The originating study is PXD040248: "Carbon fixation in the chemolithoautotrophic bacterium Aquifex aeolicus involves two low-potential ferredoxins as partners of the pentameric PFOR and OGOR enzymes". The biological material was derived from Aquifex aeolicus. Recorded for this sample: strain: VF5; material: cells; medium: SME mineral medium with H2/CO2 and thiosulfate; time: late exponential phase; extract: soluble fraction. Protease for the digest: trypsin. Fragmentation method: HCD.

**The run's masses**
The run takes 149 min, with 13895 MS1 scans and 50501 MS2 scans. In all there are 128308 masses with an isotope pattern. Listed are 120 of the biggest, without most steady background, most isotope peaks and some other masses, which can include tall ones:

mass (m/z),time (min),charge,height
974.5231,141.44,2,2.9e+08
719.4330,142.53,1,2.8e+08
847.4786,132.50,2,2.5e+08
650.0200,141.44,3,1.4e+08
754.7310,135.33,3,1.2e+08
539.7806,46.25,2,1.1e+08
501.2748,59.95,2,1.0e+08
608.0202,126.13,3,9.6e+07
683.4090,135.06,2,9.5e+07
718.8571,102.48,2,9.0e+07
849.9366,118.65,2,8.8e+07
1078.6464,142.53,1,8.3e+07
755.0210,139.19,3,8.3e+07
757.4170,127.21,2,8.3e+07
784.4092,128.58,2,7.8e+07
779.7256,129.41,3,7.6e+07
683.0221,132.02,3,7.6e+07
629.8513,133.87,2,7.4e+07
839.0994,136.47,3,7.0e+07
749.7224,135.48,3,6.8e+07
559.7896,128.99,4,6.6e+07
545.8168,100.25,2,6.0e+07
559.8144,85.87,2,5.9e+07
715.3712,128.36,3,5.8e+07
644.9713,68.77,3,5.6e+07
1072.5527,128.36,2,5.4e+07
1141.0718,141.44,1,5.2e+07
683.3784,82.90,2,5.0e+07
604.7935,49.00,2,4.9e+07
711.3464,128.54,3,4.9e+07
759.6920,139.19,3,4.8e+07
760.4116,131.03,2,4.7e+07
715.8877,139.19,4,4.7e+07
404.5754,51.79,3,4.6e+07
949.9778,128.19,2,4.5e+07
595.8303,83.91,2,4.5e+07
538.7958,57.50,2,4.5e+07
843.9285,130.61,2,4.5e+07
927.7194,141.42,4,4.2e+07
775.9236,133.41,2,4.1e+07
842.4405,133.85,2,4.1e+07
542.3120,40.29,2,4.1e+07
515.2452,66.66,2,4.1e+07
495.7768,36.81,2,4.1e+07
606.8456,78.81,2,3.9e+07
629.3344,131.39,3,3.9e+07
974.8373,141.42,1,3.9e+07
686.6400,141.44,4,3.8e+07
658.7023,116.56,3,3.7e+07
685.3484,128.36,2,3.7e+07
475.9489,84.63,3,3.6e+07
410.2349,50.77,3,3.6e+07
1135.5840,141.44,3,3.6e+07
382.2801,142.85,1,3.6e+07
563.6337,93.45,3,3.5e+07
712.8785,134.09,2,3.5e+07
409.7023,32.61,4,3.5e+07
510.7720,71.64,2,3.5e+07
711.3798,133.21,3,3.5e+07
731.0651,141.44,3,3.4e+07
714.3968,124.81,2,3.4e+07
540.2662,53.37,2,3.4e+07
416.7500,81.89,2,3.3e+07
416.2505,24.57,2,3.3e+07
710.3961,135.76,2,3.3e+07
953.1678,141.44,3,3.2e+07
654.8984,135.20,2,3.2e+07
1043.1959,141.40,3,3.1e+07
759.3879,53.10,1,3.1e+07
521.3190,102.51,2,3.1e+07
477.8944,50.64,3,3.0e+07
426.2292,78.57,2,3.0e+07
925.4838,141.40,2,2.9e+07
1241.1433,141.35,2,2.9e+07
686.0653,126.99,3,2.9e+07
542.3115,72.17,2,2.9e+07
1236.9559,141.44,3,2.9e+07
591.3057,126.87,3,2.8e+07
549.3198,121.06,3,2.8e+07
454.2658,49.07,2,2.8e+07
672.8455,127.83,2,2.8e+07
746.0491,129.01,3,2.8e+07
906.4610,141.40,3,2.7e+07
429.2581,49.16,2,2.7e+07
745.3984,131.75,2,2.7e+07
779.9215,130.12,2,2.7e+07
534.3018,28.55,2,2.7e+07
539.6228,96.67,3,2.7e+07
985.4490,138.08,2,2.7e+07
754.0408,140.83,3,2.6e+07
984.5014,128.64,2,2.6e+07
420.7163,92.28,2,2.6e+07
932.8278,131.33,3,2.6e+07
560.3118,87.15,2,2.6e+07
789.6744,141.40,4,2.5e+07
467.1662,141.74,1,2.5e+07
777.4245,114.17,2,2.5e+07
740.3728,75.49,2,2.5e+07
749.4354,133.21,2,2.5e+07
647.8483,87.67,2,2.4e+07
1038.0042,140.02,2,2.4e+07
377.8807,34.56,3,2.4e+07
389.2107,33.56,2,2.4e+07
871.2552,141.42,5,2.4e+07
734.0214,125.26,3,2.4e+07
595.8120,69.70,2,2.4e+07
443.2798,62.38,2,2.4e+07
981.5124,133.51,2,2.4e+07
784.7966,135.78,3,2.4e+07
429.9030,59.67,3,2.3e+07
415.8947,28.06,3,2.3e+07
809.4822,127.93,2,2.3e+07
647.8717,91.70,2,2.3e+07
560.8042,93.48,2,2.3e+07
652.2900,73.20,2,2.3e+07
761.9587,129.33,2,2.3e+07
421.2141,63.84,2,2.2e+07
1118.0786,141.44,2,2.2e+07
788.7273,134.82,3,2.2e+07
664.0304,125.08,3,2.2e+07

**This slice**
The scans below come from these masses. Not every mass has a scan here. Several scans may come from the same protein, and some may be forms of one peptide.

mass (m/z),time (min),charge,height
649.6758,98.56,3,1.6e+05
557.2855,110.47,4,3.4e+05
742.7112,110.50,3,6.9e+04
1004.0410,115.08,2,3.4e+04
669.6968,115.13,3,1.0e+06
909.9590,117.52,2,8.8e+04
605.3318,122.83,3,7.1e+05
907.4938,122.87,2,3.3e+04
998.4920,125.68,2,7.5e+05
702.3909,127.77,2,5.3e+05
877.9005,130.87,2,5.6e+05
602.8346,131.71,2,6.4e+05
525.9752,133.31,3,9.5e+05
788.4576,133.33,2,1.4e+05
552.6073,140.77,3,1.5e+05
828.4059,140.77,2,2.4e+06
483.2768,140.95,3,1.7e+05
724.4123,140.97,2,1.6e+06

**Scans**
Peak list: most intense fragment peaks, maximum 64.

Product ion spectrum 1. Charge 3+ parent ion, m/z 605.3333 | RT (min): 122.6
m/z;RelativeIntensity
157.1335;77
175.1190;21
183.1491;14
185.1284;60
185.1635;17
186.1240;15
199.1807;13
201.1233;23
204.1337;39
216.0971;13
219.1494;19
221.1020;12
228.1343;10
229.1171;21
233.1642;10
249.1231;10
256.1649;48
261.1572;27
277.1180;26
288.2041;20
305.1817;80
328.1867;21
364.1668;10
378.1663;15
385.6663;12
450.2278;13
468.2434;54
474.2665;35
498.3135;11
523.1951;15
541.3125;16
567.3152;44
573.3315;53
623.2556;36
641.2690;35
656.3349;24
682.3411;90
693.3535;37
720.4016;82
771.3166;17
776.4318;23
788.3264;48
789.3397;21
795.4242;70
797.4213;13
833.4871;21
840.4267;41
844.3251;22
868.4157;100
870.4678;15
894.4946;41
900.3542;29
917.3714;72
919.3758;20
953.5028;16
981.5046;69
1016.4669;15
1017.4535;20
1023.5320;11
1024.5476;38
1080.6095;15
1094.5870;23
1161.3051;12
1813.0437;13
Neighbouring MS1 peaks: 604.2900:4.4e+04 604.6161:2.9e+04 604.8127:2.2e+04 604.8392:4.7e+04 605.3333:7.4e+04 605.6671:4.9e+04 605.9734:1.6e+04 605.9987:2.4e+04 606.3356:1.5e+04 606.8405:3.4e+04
Proposed sequence: AALREDPDIIFVGEIR
Confidence: 0.99
Lower-ranked matches: none found
Source protein: Twitching mobility protein (pilU, O67906)
Peak assignments: 175.12 y1 | 256.16 b3 | 288.20 y2 | 474.27 y4 | 541.31 b5 | 573.33 y5 | 656.33 b6 | 693.35 y12-NH3^2+ | 720.40 y6 | 833.49 y7 | 868.42 b8 | 953.50 a9 | 981.50 b9 | 1094.59 b10

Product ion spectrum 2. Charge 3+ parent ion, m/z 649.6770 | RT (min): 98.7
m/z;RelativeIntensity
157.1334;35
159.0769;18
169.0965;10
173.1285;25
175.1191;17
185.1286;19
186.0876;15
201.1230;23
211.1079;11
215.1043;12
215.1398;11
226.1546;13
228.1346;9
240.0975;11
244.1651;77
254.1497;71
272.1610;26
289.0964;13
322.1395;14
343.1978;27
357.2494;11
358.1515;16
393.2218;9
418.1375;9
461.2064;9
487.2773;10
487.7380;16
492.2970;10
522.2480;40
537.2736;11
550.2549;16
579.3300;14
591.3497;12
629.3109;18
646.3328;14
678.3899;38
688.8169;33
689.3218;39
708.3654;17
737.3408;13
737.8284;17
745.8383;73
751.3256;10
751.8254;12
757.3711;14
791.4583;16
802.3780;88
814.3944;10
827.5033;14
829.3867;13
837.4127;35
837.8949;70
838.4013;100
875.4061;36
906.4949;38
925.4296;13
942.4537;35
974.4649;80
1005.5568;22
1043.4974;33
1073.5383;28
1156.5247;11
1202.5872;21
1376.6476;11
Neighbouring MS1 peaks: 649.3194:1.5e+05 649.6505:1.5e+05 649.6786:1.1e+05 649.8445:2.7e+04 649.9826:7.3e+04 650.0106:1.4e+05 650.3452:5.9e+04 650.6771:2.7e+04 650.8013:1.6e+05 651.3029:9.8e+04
Proposed sequence: KELEEQGQVDLSYAIPK
Confidence: 0.99
Lower-ranked matches: none found
Source protein: Twitching mobility protein (pilU, O67906)
Peak assignments: 226.15 y2-H2O | 244.17 y2 | 357.25 y3 | 591.35 y5 | 629.31 b5 | 678.39 y6 | 757.37 b6 | 791.46 y7 | 814.39 b7 | 906.49 y8 | 925.43 b8-NH3 | 942.45 b8 | 1005.56 y9

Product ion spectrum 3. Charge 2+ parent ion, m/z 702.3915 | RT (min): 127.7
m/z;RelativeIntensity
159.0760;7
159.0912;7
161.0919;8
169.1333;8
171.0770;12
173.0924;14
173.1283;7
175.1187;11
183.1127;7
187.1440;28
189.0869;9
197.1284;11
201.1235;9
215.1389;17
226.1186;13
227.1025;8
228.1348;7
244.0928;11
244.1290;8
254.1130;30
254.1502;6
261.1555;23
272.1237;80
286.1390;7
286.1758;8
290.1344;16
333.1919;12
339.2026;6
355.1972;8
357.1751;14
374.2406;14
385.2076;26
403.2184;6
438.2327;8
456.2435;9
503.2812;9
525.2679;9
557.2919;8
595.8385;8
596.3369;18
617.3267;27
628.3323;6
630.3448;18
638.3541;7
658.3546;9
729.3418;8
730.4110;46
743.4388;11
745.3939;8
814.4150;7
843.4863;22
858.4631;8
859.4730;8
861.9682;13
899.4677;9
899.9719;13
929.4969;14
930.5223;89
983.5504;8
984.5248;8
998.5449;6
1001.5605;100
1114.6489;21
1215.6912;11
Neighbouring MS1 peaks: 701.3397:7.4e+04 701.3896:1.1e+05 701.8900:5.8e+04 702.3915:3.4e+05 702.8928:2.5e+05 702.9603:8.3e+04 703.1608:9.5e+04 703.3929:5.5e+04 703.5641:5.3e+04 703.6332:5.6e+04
Proposed sequence: STTIASIINEINK
Confidence: 0.99
Lower-ranked matches: none found
Source protein: Twitching mobility protein (pilU, O67906)
Peak assignments: 159.08 internal AS | 161.09 a2 | 171.08 b2-H2O | 173.13 internal SI-CO | 183.11 internal SI-H2O | 187.14 internal TI-CO | 189.09 b2 | 197.13 internal TI-H2O | 201.12 internal SI | 215.14 internal TI | 228.13 internal IN | 244.09 internal NE | 244.13 y2-NH3 | 261.16 y2 | 272.12 b3-H2O | 286.18 internal TIA | 290.13 b3 | 357.18 internal INE | 374.24 y3 | 385.21 b4-H2O | 403.22 b4 | 456.24 b5-H2O | 503.28 y4 | 617.33 y5 | 730.41 y6 | 843.49 y7 | 930.52 y8 | 983.55 y9-H2O | 984.52 y9-NH3 | 1001.56 y9 | 1114.65 y10 | 1215.69 y11

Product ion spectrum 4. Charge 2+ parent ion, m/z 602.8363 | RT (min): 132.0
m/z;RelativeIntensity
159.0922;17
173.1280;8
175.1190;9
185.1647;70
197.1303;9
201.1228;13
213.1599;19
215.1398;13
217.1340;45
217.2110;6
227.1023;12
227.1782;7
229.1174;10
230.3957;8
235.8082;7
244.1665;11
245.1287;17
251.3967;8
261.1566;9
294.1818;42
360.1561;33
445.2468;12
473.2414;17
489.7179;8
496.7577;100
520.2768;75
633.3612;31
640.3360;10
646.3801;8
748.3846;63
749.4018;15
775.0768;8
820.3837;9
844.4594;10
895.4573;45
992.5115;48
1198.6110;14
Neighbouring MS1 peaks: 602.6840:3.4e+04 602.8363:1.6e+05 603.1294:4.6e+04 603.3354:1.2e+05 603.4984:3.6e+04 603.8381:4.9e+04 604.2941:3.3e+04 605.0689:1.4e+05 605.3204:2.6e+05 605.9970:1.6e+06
Proposed sequence: VIPFDIPEFK
Confidence: 0.99
Lower-ranked matches: none found
Source protein: Twitching mobility protein (pilU, O67906)
Peak assignments: 185.16 a2 | 201.12 internal DI-CO | 213.16 b2 | 217.13 internal PF-CO | 227.10 internal PE | 229.12 internal DI | 245.13 internal PF | 294.18 y2 | 360.16 internal PFD | 473.24 internal IPFD | 496.76 y8^2+ | 520.28 y4 | 633.36 y5 | 748.38 y6 | 895.46 y7 | 992.51 y8

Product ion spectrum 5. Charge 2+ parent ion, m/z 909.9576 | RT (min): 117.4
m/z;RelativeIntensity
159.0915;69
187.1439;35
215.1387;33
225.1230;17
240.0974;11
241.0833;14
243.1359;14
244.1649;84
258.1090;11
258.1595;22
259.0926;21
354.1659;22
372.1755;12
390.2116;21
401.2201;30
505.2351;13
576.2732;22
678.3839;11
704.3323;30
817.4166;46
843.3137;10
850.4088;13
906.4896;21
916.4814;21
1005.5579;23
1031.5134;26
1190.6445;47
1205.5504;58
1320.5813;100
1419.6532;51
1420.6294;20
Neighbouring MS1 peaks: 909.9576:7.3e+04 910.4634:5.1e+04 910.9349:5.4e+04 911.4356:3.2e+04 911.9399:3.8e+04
Against scan 2, this peptide measures about 128.11 Da lighter. Recurring here: scan 2's y2, y6, y8 and y9.
Proposed sequence: ELEEQGQVDLSYAIPK
Confidence: 0.90
Lower-ranked matches: none found
Source protein: Twitching mobility protein (pilU, O67906)
Peak assignments: 215.14 a2 | 225.12 b2-H2O | 243.14 b2 | 244.16 y2 | 354.17 b3-H2O | 372.18 b3 | 678.38 y6 | 906.49 y8 | 1005.56 y9 | 1190.64 y11

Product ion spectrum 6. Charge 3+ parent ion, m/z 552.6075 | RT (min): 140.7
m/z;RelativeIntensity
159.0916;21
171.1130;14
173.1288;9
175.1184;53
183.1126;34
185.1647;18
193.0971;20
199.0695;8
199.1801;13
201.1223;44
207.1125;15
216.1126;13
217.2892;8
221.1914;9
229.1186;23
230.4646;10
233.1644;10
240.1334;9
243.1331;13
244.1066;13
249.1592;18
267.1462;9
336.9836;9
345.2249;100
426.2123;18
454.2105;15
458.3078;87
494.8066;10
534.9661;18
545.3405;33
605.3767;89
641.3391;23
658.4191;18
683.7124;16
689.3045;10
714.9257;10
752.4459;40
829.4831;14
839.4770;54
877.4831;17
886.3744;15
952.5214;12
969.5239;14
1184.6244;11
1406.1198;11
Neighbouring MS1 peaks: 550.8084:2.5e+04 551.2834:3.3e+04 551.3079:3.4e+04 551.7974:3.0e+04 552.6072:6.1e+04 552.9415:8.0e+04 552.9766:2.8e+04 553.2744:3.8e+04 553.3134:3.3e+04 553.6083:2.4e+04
Proposed sequence: EVGWDTESFFLGLR
Confidence: 0.99
Lower-ranked matches: none found
Source protein: Twitching mobility protein (pilU, O67906)
Peak assignments: 159.09 Imm-W | 171.11 internal LG | 175.12 y1 | 201.12 a2 | 216.11 internal GW-CO | 229.12 b2 | 244.11 internal GW | 345.22 y3 | 454.21 b4-H2O | 458.31 y4 | 605.38 y5 | 752.45 y6 | 839.48 y7

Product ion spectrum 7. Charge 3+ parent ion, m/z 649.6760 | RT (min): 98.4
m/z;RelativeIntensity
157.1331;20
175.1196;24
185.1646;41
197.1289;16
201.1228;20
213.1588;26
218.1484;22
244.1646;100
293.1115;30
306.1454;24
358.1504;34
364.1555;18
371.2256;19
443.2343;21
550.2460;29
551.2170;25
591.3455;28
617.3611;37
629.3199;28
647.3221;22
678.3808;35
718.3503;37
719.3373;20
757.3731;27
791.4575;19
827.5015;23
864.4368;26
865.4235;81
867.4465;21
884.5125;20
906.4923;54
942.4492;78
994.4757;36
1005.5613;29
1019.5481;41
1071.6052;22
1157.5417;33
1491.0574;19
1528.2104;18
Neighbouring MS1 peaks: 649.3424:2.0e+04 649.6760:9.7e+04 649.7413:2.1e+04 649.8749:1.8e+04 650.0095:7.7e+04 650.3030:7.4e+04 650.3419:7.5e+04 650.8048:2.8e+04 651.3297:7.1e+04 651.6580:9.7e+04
The same precursor as scan 2 and at about the same time. Recurring here: scan 2's b6, b8, y2, y5, y6, y7, y8 and y9.
Proposed sequence: KELEEQGQVDLSYAIPK
Confidence: 0.99
Lower-ranked matches: none found
Source protein: Twitching mobility protein (pilU, O67906)
Peak assignments: 244.16 y2 | 371.23 b3 | 591.35 y5 | 629.32 b5 | 678.38 y6 | 757.37 b6 | 791.46 y7 | 906.49 y8 | 942.45 b8 | 1005.56 y9

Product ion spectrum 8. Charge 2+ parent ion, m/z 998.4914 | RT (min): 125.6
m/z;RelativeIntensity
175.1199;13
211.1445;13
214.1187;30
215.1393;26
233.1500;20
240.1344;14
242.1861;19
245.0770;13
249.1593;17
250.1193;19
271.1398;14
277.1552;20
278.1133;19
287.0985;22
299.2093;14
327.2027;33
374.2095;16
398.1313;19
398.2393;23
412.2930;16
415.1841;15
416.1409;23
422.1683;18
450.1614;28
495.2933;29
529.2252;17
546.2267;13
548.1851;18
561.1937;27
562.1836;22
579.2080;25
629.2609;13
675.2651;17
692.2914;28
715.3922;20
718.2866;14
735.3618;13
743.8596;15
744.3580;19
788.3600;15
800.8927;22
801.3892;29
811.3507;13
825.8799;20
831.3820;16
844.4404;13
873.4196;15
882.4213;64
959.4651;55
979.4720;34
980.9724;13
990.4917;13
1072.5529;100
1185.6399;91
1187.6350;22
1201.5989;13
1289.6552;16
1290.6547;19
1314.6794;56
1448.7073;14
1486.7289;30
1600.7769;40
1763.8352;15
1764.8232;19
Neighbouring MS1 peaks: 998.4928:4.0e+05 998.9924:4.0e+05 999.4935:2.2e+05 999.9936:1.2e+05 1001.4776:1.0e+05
Proposed sequence: LKGISTDEDIIEGDNYLT
Confidence: 0.99
Lower-ranked matches: none found
Source protein: Twitching mobility protein (pilU, O67906)
Peak assignments: 215.14 y2-H2O | 233.15 y2 | 242.19 b2 | 245.08 internal DE | 249.16 internal YL-CO | 250.12 internal NY-CO | 277.16 internal YL | 278.11 internal NY | 287.10 internal GDN | 299.21 b3 | 412.29 b4 | 415.18 internal IEGD | 416.14 internal EGDN | 450.16 internal GDNY | 715.39 b7 | 735.36 b14-NH3^2+ | 743.86 b14^2+ | 744.36 b14^2+ 13C | 800.89 b15^2+ | 801.39 b15^2+ 13C | 811.35 y7 | 844.44 b8 | 873.42 b16-H2O^2+ | 882.42 b16^2+ | 959.47 b9 | 1072.55 b10 | 1185.64 b11 | 1314.68 b12 | 1486.73 b14 | 1600.78 b15 | 1763.84 b16

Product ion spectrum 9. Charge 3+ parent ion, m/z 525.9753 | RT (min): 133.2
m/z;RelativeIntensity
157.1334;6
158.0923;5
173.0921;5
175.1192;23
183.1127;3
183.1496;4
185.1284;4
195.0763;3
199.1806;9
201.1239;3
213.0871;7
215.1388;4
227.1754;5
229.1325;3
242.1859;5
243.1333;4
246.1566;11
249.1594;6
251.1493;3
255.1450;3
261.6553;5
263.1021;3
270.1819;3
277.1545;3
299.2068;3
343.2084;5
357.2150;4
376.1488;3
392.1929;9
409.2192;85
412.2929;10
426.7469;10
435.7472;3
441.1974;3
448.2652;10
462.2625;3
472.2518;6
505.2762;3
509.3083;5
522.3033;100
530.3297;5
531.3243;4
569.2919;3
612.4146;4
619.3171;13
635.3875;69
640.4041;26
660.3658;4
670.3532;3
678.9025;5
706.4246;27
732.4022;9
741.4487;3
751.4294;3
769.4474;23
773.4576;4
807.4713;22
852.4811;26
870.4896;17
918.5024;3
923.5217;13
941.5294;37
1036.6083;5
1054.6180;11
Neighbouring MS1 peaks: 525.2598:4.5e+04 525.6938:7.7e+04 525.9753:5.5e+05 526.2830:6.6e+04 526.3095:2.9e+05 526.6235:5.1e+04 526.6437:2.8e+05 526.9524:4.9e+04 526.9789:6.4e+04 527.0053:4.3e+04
Proposed sequence: KGLIDLETALLYAR
Confidence: 0.99
Lower-ranked matches: none found
Source protein: Twitching mobility protein (pilU, O67906)
Peak assignments: 157.13 internal AL-CO | 158.09 y1-NH3 | 173.09 internal TA | 175.12 y1 | 185.13 internal AL | 199.18 internal LI-CO | 215.14 internal LE-CO | 227.18 internal LI | 229.13 y2-NH3 | 243.13 internal LE | 246.16 y2 | 249.16 internal LY-CO | 261.66 y4^2+ | 277.15 internal LY | 299.21 b3 | 392.19 y3-NH3 | 409.22 y3 | 412.29 b4 | 426.75 b8-H2O^2+ | 435.75 b8^2+ | 462.26 b9-H2O^2+ | 505.28 y4-NH3 | 509.31 b5-H2O | 522.30 y4 | 635.39 y5 | 640.40 b6 | 706.42 y6 | 741.45 a7 | 751.43 b7-H2O | 769.45 b7 | 807.47 y7 | 852.48 b8-H2O | 870.49 b8 | 918.50 y8-H2O | 923.52 b9-H2O | 941.53 b9 | 1036.61 b10-H2O | 1054.62 b10

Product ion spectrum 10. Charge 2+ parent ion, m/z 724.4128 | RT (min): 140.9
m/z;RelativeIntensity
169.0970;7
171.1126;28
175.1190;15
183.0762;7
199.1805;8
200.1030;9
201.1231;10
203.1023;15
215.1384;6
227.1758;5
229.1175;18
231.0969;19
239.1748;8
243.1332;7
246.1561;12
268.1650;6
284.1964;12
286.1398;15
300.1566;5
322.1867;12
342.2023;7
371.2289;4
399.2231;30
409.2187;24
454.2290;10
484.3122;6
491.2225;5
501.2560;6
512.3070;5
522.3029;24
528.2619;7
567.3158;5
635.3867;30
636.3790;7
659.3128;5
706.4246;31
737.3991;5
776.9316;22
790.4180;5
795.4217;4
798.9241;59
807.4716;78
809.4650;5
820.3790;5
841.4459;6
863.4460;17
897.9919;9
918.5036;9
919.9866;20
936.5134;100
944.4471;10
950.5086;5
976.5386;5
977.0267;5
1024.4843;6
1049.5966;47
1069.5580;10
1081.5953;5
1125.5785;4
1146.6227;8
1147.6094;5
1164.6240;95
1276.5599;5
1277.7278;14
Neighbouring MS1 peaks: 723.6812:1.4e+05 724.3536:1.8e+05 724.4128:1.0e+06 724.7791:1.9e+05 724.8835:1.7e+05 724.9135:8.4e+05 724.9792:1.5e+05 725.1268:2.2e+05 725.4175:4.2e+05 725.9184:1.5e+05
Compared with scan 9, the neutral mass is about 128.09 Da lighter. Recurring here: that scan's y1, y2, y3, y4, y5, y6 and y7. Moved by the same mass: that scan's b3 to 171.11 (b2 here), b4 to 284.20 (b3 here), b6 to 512.31 (b5 here).
Proposed sequence: GLIDLETALLYAR
Confidence: 0.99
Lower-ranked matches: none found
Source protein: Twitching mobility protein (pilU, O67906)
Peak assignments: 171.11 b2 | 175.12 y1 | 199.18 internal LI-CO | 201.12 internal ID-CO | 203.10 internal ET-CO | 215.14 internal LE-CO | 227.18 internal LI | 229.12 internal ID | 231.10 internal ET | 243.13 internal LE | 246.16 y2 | 284.20 b3 | 342.20 internal LID | 371.23 a4 | 399.22 b4 | 409.22 y3 | 484.31 a5 | 512.31 b5 | 522.30 y4 | 635.39 y5 | 706.42 y6 | 795.42 b8-H2O | 807.47 y7 | 918.50 y8-H2O | 936.51 y8 | 1049.60 y9 | 1146.62 y10-H2O | 1164.62 y10

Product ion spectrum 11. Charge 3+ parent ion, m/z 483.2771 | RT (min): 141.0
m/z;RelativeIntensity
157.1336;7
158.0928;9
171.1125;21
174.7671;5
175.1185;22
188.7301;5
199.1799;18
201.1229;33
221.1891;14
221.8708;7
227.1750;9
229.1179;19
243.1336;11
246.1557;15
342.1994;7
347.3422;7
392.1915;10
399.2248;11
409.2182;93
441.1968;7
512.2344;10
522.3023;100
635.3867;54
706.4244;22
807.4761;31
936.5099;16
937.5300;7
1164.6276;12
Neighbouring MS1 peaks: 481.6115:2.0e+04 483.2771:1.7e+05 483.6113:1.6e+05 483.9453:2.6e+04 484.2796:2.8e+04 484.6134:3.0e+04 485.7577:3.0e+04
The same neutral mass as scan 10, in a different charge state and at about the same time. Shared peaks include scan 10's y2, y3, y4, y5, y6, y7, y8 and y10.
Proposed sequence: GLIDLETALLYAR
Confidence: 0.99
Lower-ranked matches: none found
Source protein: Twitching mobility protein (pilU, O67906)
Peak assignments: 158.09 y1-NH3 | 171.11 b2 | 175.12 y1 | 199.18 internal LI-CO | 201.12 internal ID-CO | 227.18 internal LI | 229.12 internal ID | 243.13 internal LE | 246.16 y2 | 342.20 internal LID | 392.19 y3-NH3 | 399.22 b4 | 409.22 y3 | 522.30 y4 | 635.39 y5 | 706.42 y6 | 807.48 y7 | 936.51 y8 | 1164.63 y10

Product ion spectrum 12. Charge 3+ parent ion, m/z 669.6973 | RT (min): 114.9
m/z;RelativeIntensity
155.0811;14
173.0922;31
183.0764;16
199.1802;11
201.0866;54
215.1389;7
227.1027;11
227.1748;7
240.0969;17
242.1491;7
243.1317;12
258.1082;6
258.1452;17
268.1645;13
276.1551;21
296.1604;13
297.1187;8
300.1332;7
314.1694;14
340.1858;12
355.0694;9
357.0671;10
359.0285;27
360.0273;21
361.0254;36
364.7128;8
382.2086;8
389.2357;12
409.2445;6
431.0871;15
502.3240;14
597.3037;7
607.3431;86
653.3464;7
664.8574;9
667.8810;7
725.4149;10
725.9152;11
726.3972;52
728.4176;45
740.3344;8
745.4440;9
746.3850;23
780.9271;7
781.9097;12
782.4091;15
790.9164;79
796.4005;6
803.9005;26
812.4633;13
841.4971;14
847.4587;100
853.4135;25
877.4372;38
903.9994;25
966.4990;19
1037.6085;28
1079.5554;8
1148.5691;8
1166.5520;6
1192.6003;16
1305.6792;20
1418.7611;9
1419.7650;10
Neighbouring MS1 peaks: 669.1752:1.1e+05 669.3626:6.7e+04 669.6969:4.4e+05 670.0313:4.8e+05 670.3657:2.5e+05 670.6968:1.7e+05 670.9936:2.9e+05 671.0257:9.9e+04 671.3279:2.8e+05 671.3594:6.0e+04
Proposed sequence: EAILENRPQDIPELIEK
Confidence: 0.99
Lower-ranked matches: none found
Source protein: Twitching mobility protein (pilU, O67906)
Peak assignments: 173.09 a2 | 183.08 b2-H2O | 199.18 internal IL-CO | 201.09 b2 | 215.14 internal LE-CO | 227.10 internal PE | 227.17 internal IL | 243.13 internal LE | 258.15 y2-H2O | 276.16 y2 | 296.16 b3-H2O | 314.17 b3 | 340.19 internal IPE | 364.71 y6^2+ | 389.24 y3 | 409.24 b4-H2O | 502.32 y4 | 726.40 y12^2+ | 728.42 y6 | 781.91 y13-H2O^2+ | 782.41 y13-NH3^2+ | 790.92 y13^2+ | 841.50 y7 | 847.46 y14^2+ | 904.00 y15^2+ | 1148.57 b10-H2O

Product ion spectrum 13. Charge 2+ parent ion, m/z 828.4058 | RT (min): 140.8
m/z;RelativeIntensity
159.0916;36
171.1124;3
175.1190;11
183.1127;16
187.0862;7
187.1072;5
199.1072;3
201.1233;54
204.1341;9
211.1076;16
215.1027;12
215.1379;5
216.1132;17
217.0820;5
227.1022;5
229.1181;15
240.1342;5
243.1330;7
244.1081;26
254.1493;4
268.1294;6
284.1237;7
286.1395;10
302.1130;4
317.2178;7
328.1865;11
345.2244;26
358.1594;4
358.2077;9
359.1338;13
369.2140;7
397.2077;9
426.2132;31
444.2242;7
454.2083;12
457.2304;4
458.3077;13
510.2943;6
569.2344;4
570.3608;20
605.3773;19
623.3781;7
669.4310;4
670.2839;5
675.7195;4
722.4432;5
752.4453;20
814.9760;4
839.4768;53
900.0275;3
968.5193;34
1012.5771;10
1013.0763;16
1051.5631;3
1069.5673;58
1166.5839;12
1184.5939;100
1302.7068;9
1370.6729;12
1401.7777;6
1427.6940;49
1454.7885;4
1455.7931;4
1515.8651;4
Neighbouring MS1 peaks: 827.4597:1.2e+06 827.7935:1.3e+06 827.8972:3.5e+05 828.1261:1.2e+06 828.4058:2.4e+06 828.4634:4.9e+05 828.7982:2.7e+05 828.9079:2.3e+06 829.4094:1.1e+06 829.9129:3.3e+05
Same neutral mass as scan 6, in a different charge state and at about the same time. The peaks in common include that scan's b2, y1, y3, y4, y5, y6 and y7.
Proposed sequence: EVGWDTESFFLGLR
Confidence: 0.99
Lower-ranked matches: none found
Source protein: Twitching mobility protein (pilU, O67906)
Peak assignments: 159.09 Imm-W | 171.11 internal LG | 175.12 y1 | 201.12 a2 | 211.11 b2-H2O | 216.11 internal GW-CO | 217.08 internal DT | 229.12 b2 | 244.11 internal GW | 268.13 b3-H2O | 286.14 b3 | 302.11 internal WD | 345.22 y3 | 359.13 internal GWD | 454.21 b4-H2O | 458.31 y4 | 569.23 b5-H2O | 605.38 y5 | 670.28 b6-H2O | 752.45 y6 | 839.48 y7 | 968.52 y8 | 1051.56 y9-H2O | 1069.57 y9 | 1166.58 y10-H2O | 1184.59 y10 | 1370.67 y11 | 1427.69 y12
Looks chimeric with: VDIEPEGILLVFENKDVPGVIGK, 3+, precursor 827.46. Ions: 204.13 y2 | 215.10 b2 | 317.22 y3 | 328.19 b3 | 457.23 b4 | 570.36 y6 | 669.43 y7 | 1302.71 y12 | 1401.78 y13

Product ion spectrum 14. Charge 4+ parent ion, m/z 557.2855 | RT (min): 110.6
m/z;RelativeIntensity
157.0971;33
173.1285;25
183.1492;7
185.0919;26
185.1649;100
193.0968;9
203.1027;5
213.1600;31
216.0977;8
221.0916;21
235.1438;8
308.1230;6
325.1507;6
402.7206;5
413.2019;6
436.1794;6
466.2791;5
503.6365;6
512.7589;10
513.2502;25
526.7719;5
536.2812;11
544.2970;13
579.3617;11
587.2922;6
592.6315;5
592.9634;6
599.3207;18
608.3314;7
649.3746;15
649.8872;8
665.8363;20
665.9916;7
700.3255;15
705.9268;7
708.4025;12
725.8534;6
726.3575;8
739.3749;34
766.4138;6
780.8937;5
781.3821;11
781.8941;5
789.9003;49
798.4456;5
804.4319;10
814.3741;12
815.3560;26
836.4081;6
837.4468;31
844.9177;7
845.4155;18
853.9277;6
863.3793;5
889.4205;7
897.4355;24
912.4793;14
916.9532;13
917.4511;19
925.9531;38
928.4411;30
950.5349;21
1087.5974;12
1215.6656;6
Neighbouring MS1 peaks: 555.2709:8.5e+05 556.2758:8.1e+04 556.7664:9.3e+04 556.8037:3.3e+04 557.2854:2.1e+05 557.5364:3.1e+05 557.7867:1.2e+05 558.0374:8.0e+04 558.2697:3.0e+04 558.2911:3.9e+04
Proposed sequence: LVYGSQTFDQHLEELYRK
Confidence: 0.99
Lower-ranked matches: none found
Source protein: Twitching mobility protein (pilU, O67906)
Peak assignments: 185.16 a2 | 193.10 internal YG-CO | 213.16 b2 | 216.10 internal SQ | 221.09 internal YG | 308.12 internal YGS | 436.18 internal YGSQ | 466.28 y3 | 544.30 y8^2+ | 579.36 y4 | 599.32 y9-H2O^2+ | 608.33 y9^2+ | 665.84 y10^2+ | 708.40 y5 | 739.37 y11^2+ | 780.89 y12-H2O^2+ | 781.38 y12-NH3^2+ | 789.90 y12^2+ | 837.45 y6 | 844.92 y13-H2O^2+ | 845.42 y13-NH3^2+ | 853.93 y13^2+ | 897.44 y14^2+ | 916.95 y15-H2O^2+ | 917.45 y15-NH3^2+ | 925.95 y15^2+ | 950.53 y7 | 1087.60 y8 | 1215.67 y9

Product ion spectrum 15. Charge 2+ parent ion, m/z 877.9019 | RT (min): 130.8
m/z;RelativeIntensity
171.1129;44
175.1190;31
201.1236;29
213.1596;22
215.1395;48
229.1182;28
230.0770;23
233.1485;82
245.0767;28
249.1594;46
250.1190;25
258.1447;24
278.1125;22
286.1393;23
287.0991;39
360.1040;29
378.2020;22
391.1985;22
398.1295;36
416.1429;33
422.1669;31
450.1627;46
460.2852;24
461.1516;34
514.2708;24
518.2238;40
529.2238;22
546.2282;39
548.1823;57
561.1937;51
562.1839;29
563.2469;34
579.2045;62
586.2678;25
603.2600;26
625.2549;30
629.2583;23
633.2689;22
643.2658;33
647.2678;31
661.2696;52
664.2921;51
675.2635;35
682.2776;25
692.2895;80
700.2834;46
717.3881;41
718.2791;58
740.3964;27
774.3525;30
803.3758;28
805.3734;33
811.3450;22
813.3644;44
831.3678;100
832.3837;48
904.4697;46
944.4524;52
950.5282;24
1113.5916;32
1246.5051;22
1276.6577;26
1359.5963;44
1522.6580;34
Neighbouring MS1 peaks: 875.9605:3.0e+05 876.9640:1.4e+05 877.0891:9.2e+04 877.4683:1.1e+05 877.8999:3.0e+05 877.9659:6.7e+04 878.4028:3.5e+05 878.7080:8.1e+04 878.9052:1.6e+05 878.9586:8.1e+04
Against scan 8, this peptide measures about 241.18 Da lighter. The peaks in common include scan 8's y2 and y7. Moved by the same mass: scan 8's b4 to 171.11 (b2 here), b8 to 603.26 (b6 here), b9 to 718.28 (b7 here), b10 to 831.37 (b8 here), b11 to 944.45 (b9 here).
Proposed sequence: GISTDEDIIEGDNYLT
Confidence: 0.99
Lower-ranked matches: none found
Source protein: Twitching mobility protein (pilU, O67906)
Peak assignments: 171.11 b2 | 215.14 y2-H2O | 233.15 y2 | 258.14 b3 | 287.10 internal GDN | 360.10 internal DED | 378.20 y3-H2O | 391.20 internal NYL | 416.14 internal EGDN | 450.16 internal GDNY | 461.15 internal TDED | 603.26 b6 | 664.29 y6-H2O | 700.28 b7-H2O | 718.28 b7 | 803.38 a8 | 811.35 y7 | 813.36 b8-H2O | 831.37 b8 | 944.45 b9 | 1359.60 b13 | 1522.66 b14

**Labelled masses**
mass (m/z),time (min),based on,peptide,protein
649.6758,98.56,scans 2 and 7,KELEEQGQVDLSYAIPK,pilU
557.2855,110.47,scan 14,LVYGSQTFDQHLEELYRK,pilU
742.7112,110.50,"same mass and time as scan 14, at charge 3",LVYGSQTFDQHLEELYRK,pilU
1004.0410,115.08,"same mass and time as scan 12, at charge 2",EAILENRPQDIPELIEK,pilU
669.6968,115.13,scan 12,EAILENRPQDIPELIEK,pilU
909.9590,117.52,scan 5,ELEEQGQVDLSYAIPK,pilU
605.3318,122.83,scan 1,AALREDPDIIFVGEIR,pilU
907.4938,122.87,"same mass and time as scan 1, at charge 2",AALREDPDIIFVGEIR,pilU
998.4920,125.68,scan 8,LKGISTDEDIIEGDNYLT,pilU
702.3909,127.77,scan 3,STTIASIINEINK,pilU
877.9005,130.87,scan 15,GISTDEDIIEGDNYLT,pilU
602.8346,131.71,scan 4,VIPFDIPEFK,pilU
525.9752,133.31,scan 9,KGLIDLETALLYAR,pilU
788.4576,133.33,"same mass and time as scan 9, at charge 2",KGLIDLETALLYAR,pilU
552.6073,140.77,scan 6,EVGWDTESFFLGLR,pilU
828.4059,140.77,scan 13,EVGWDTESFFLGLR,pilU
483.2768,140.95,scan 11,GLIDLETALLYAR,pilU
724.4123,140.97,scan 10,GLIDLETALLYAR,pilU

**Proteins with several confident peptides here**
- Scans 1, 2, 3, 4, 5, 6, 7, 8, 9, 10, 11, 12, 13, 14 and 15: 12 peptides of Twitching mobility protein (pilU, O67906). These scans cover residues 63-79, 100-109, 140-152, 180-209, 295-311, 314-344 and 353-370 of its 370 residues.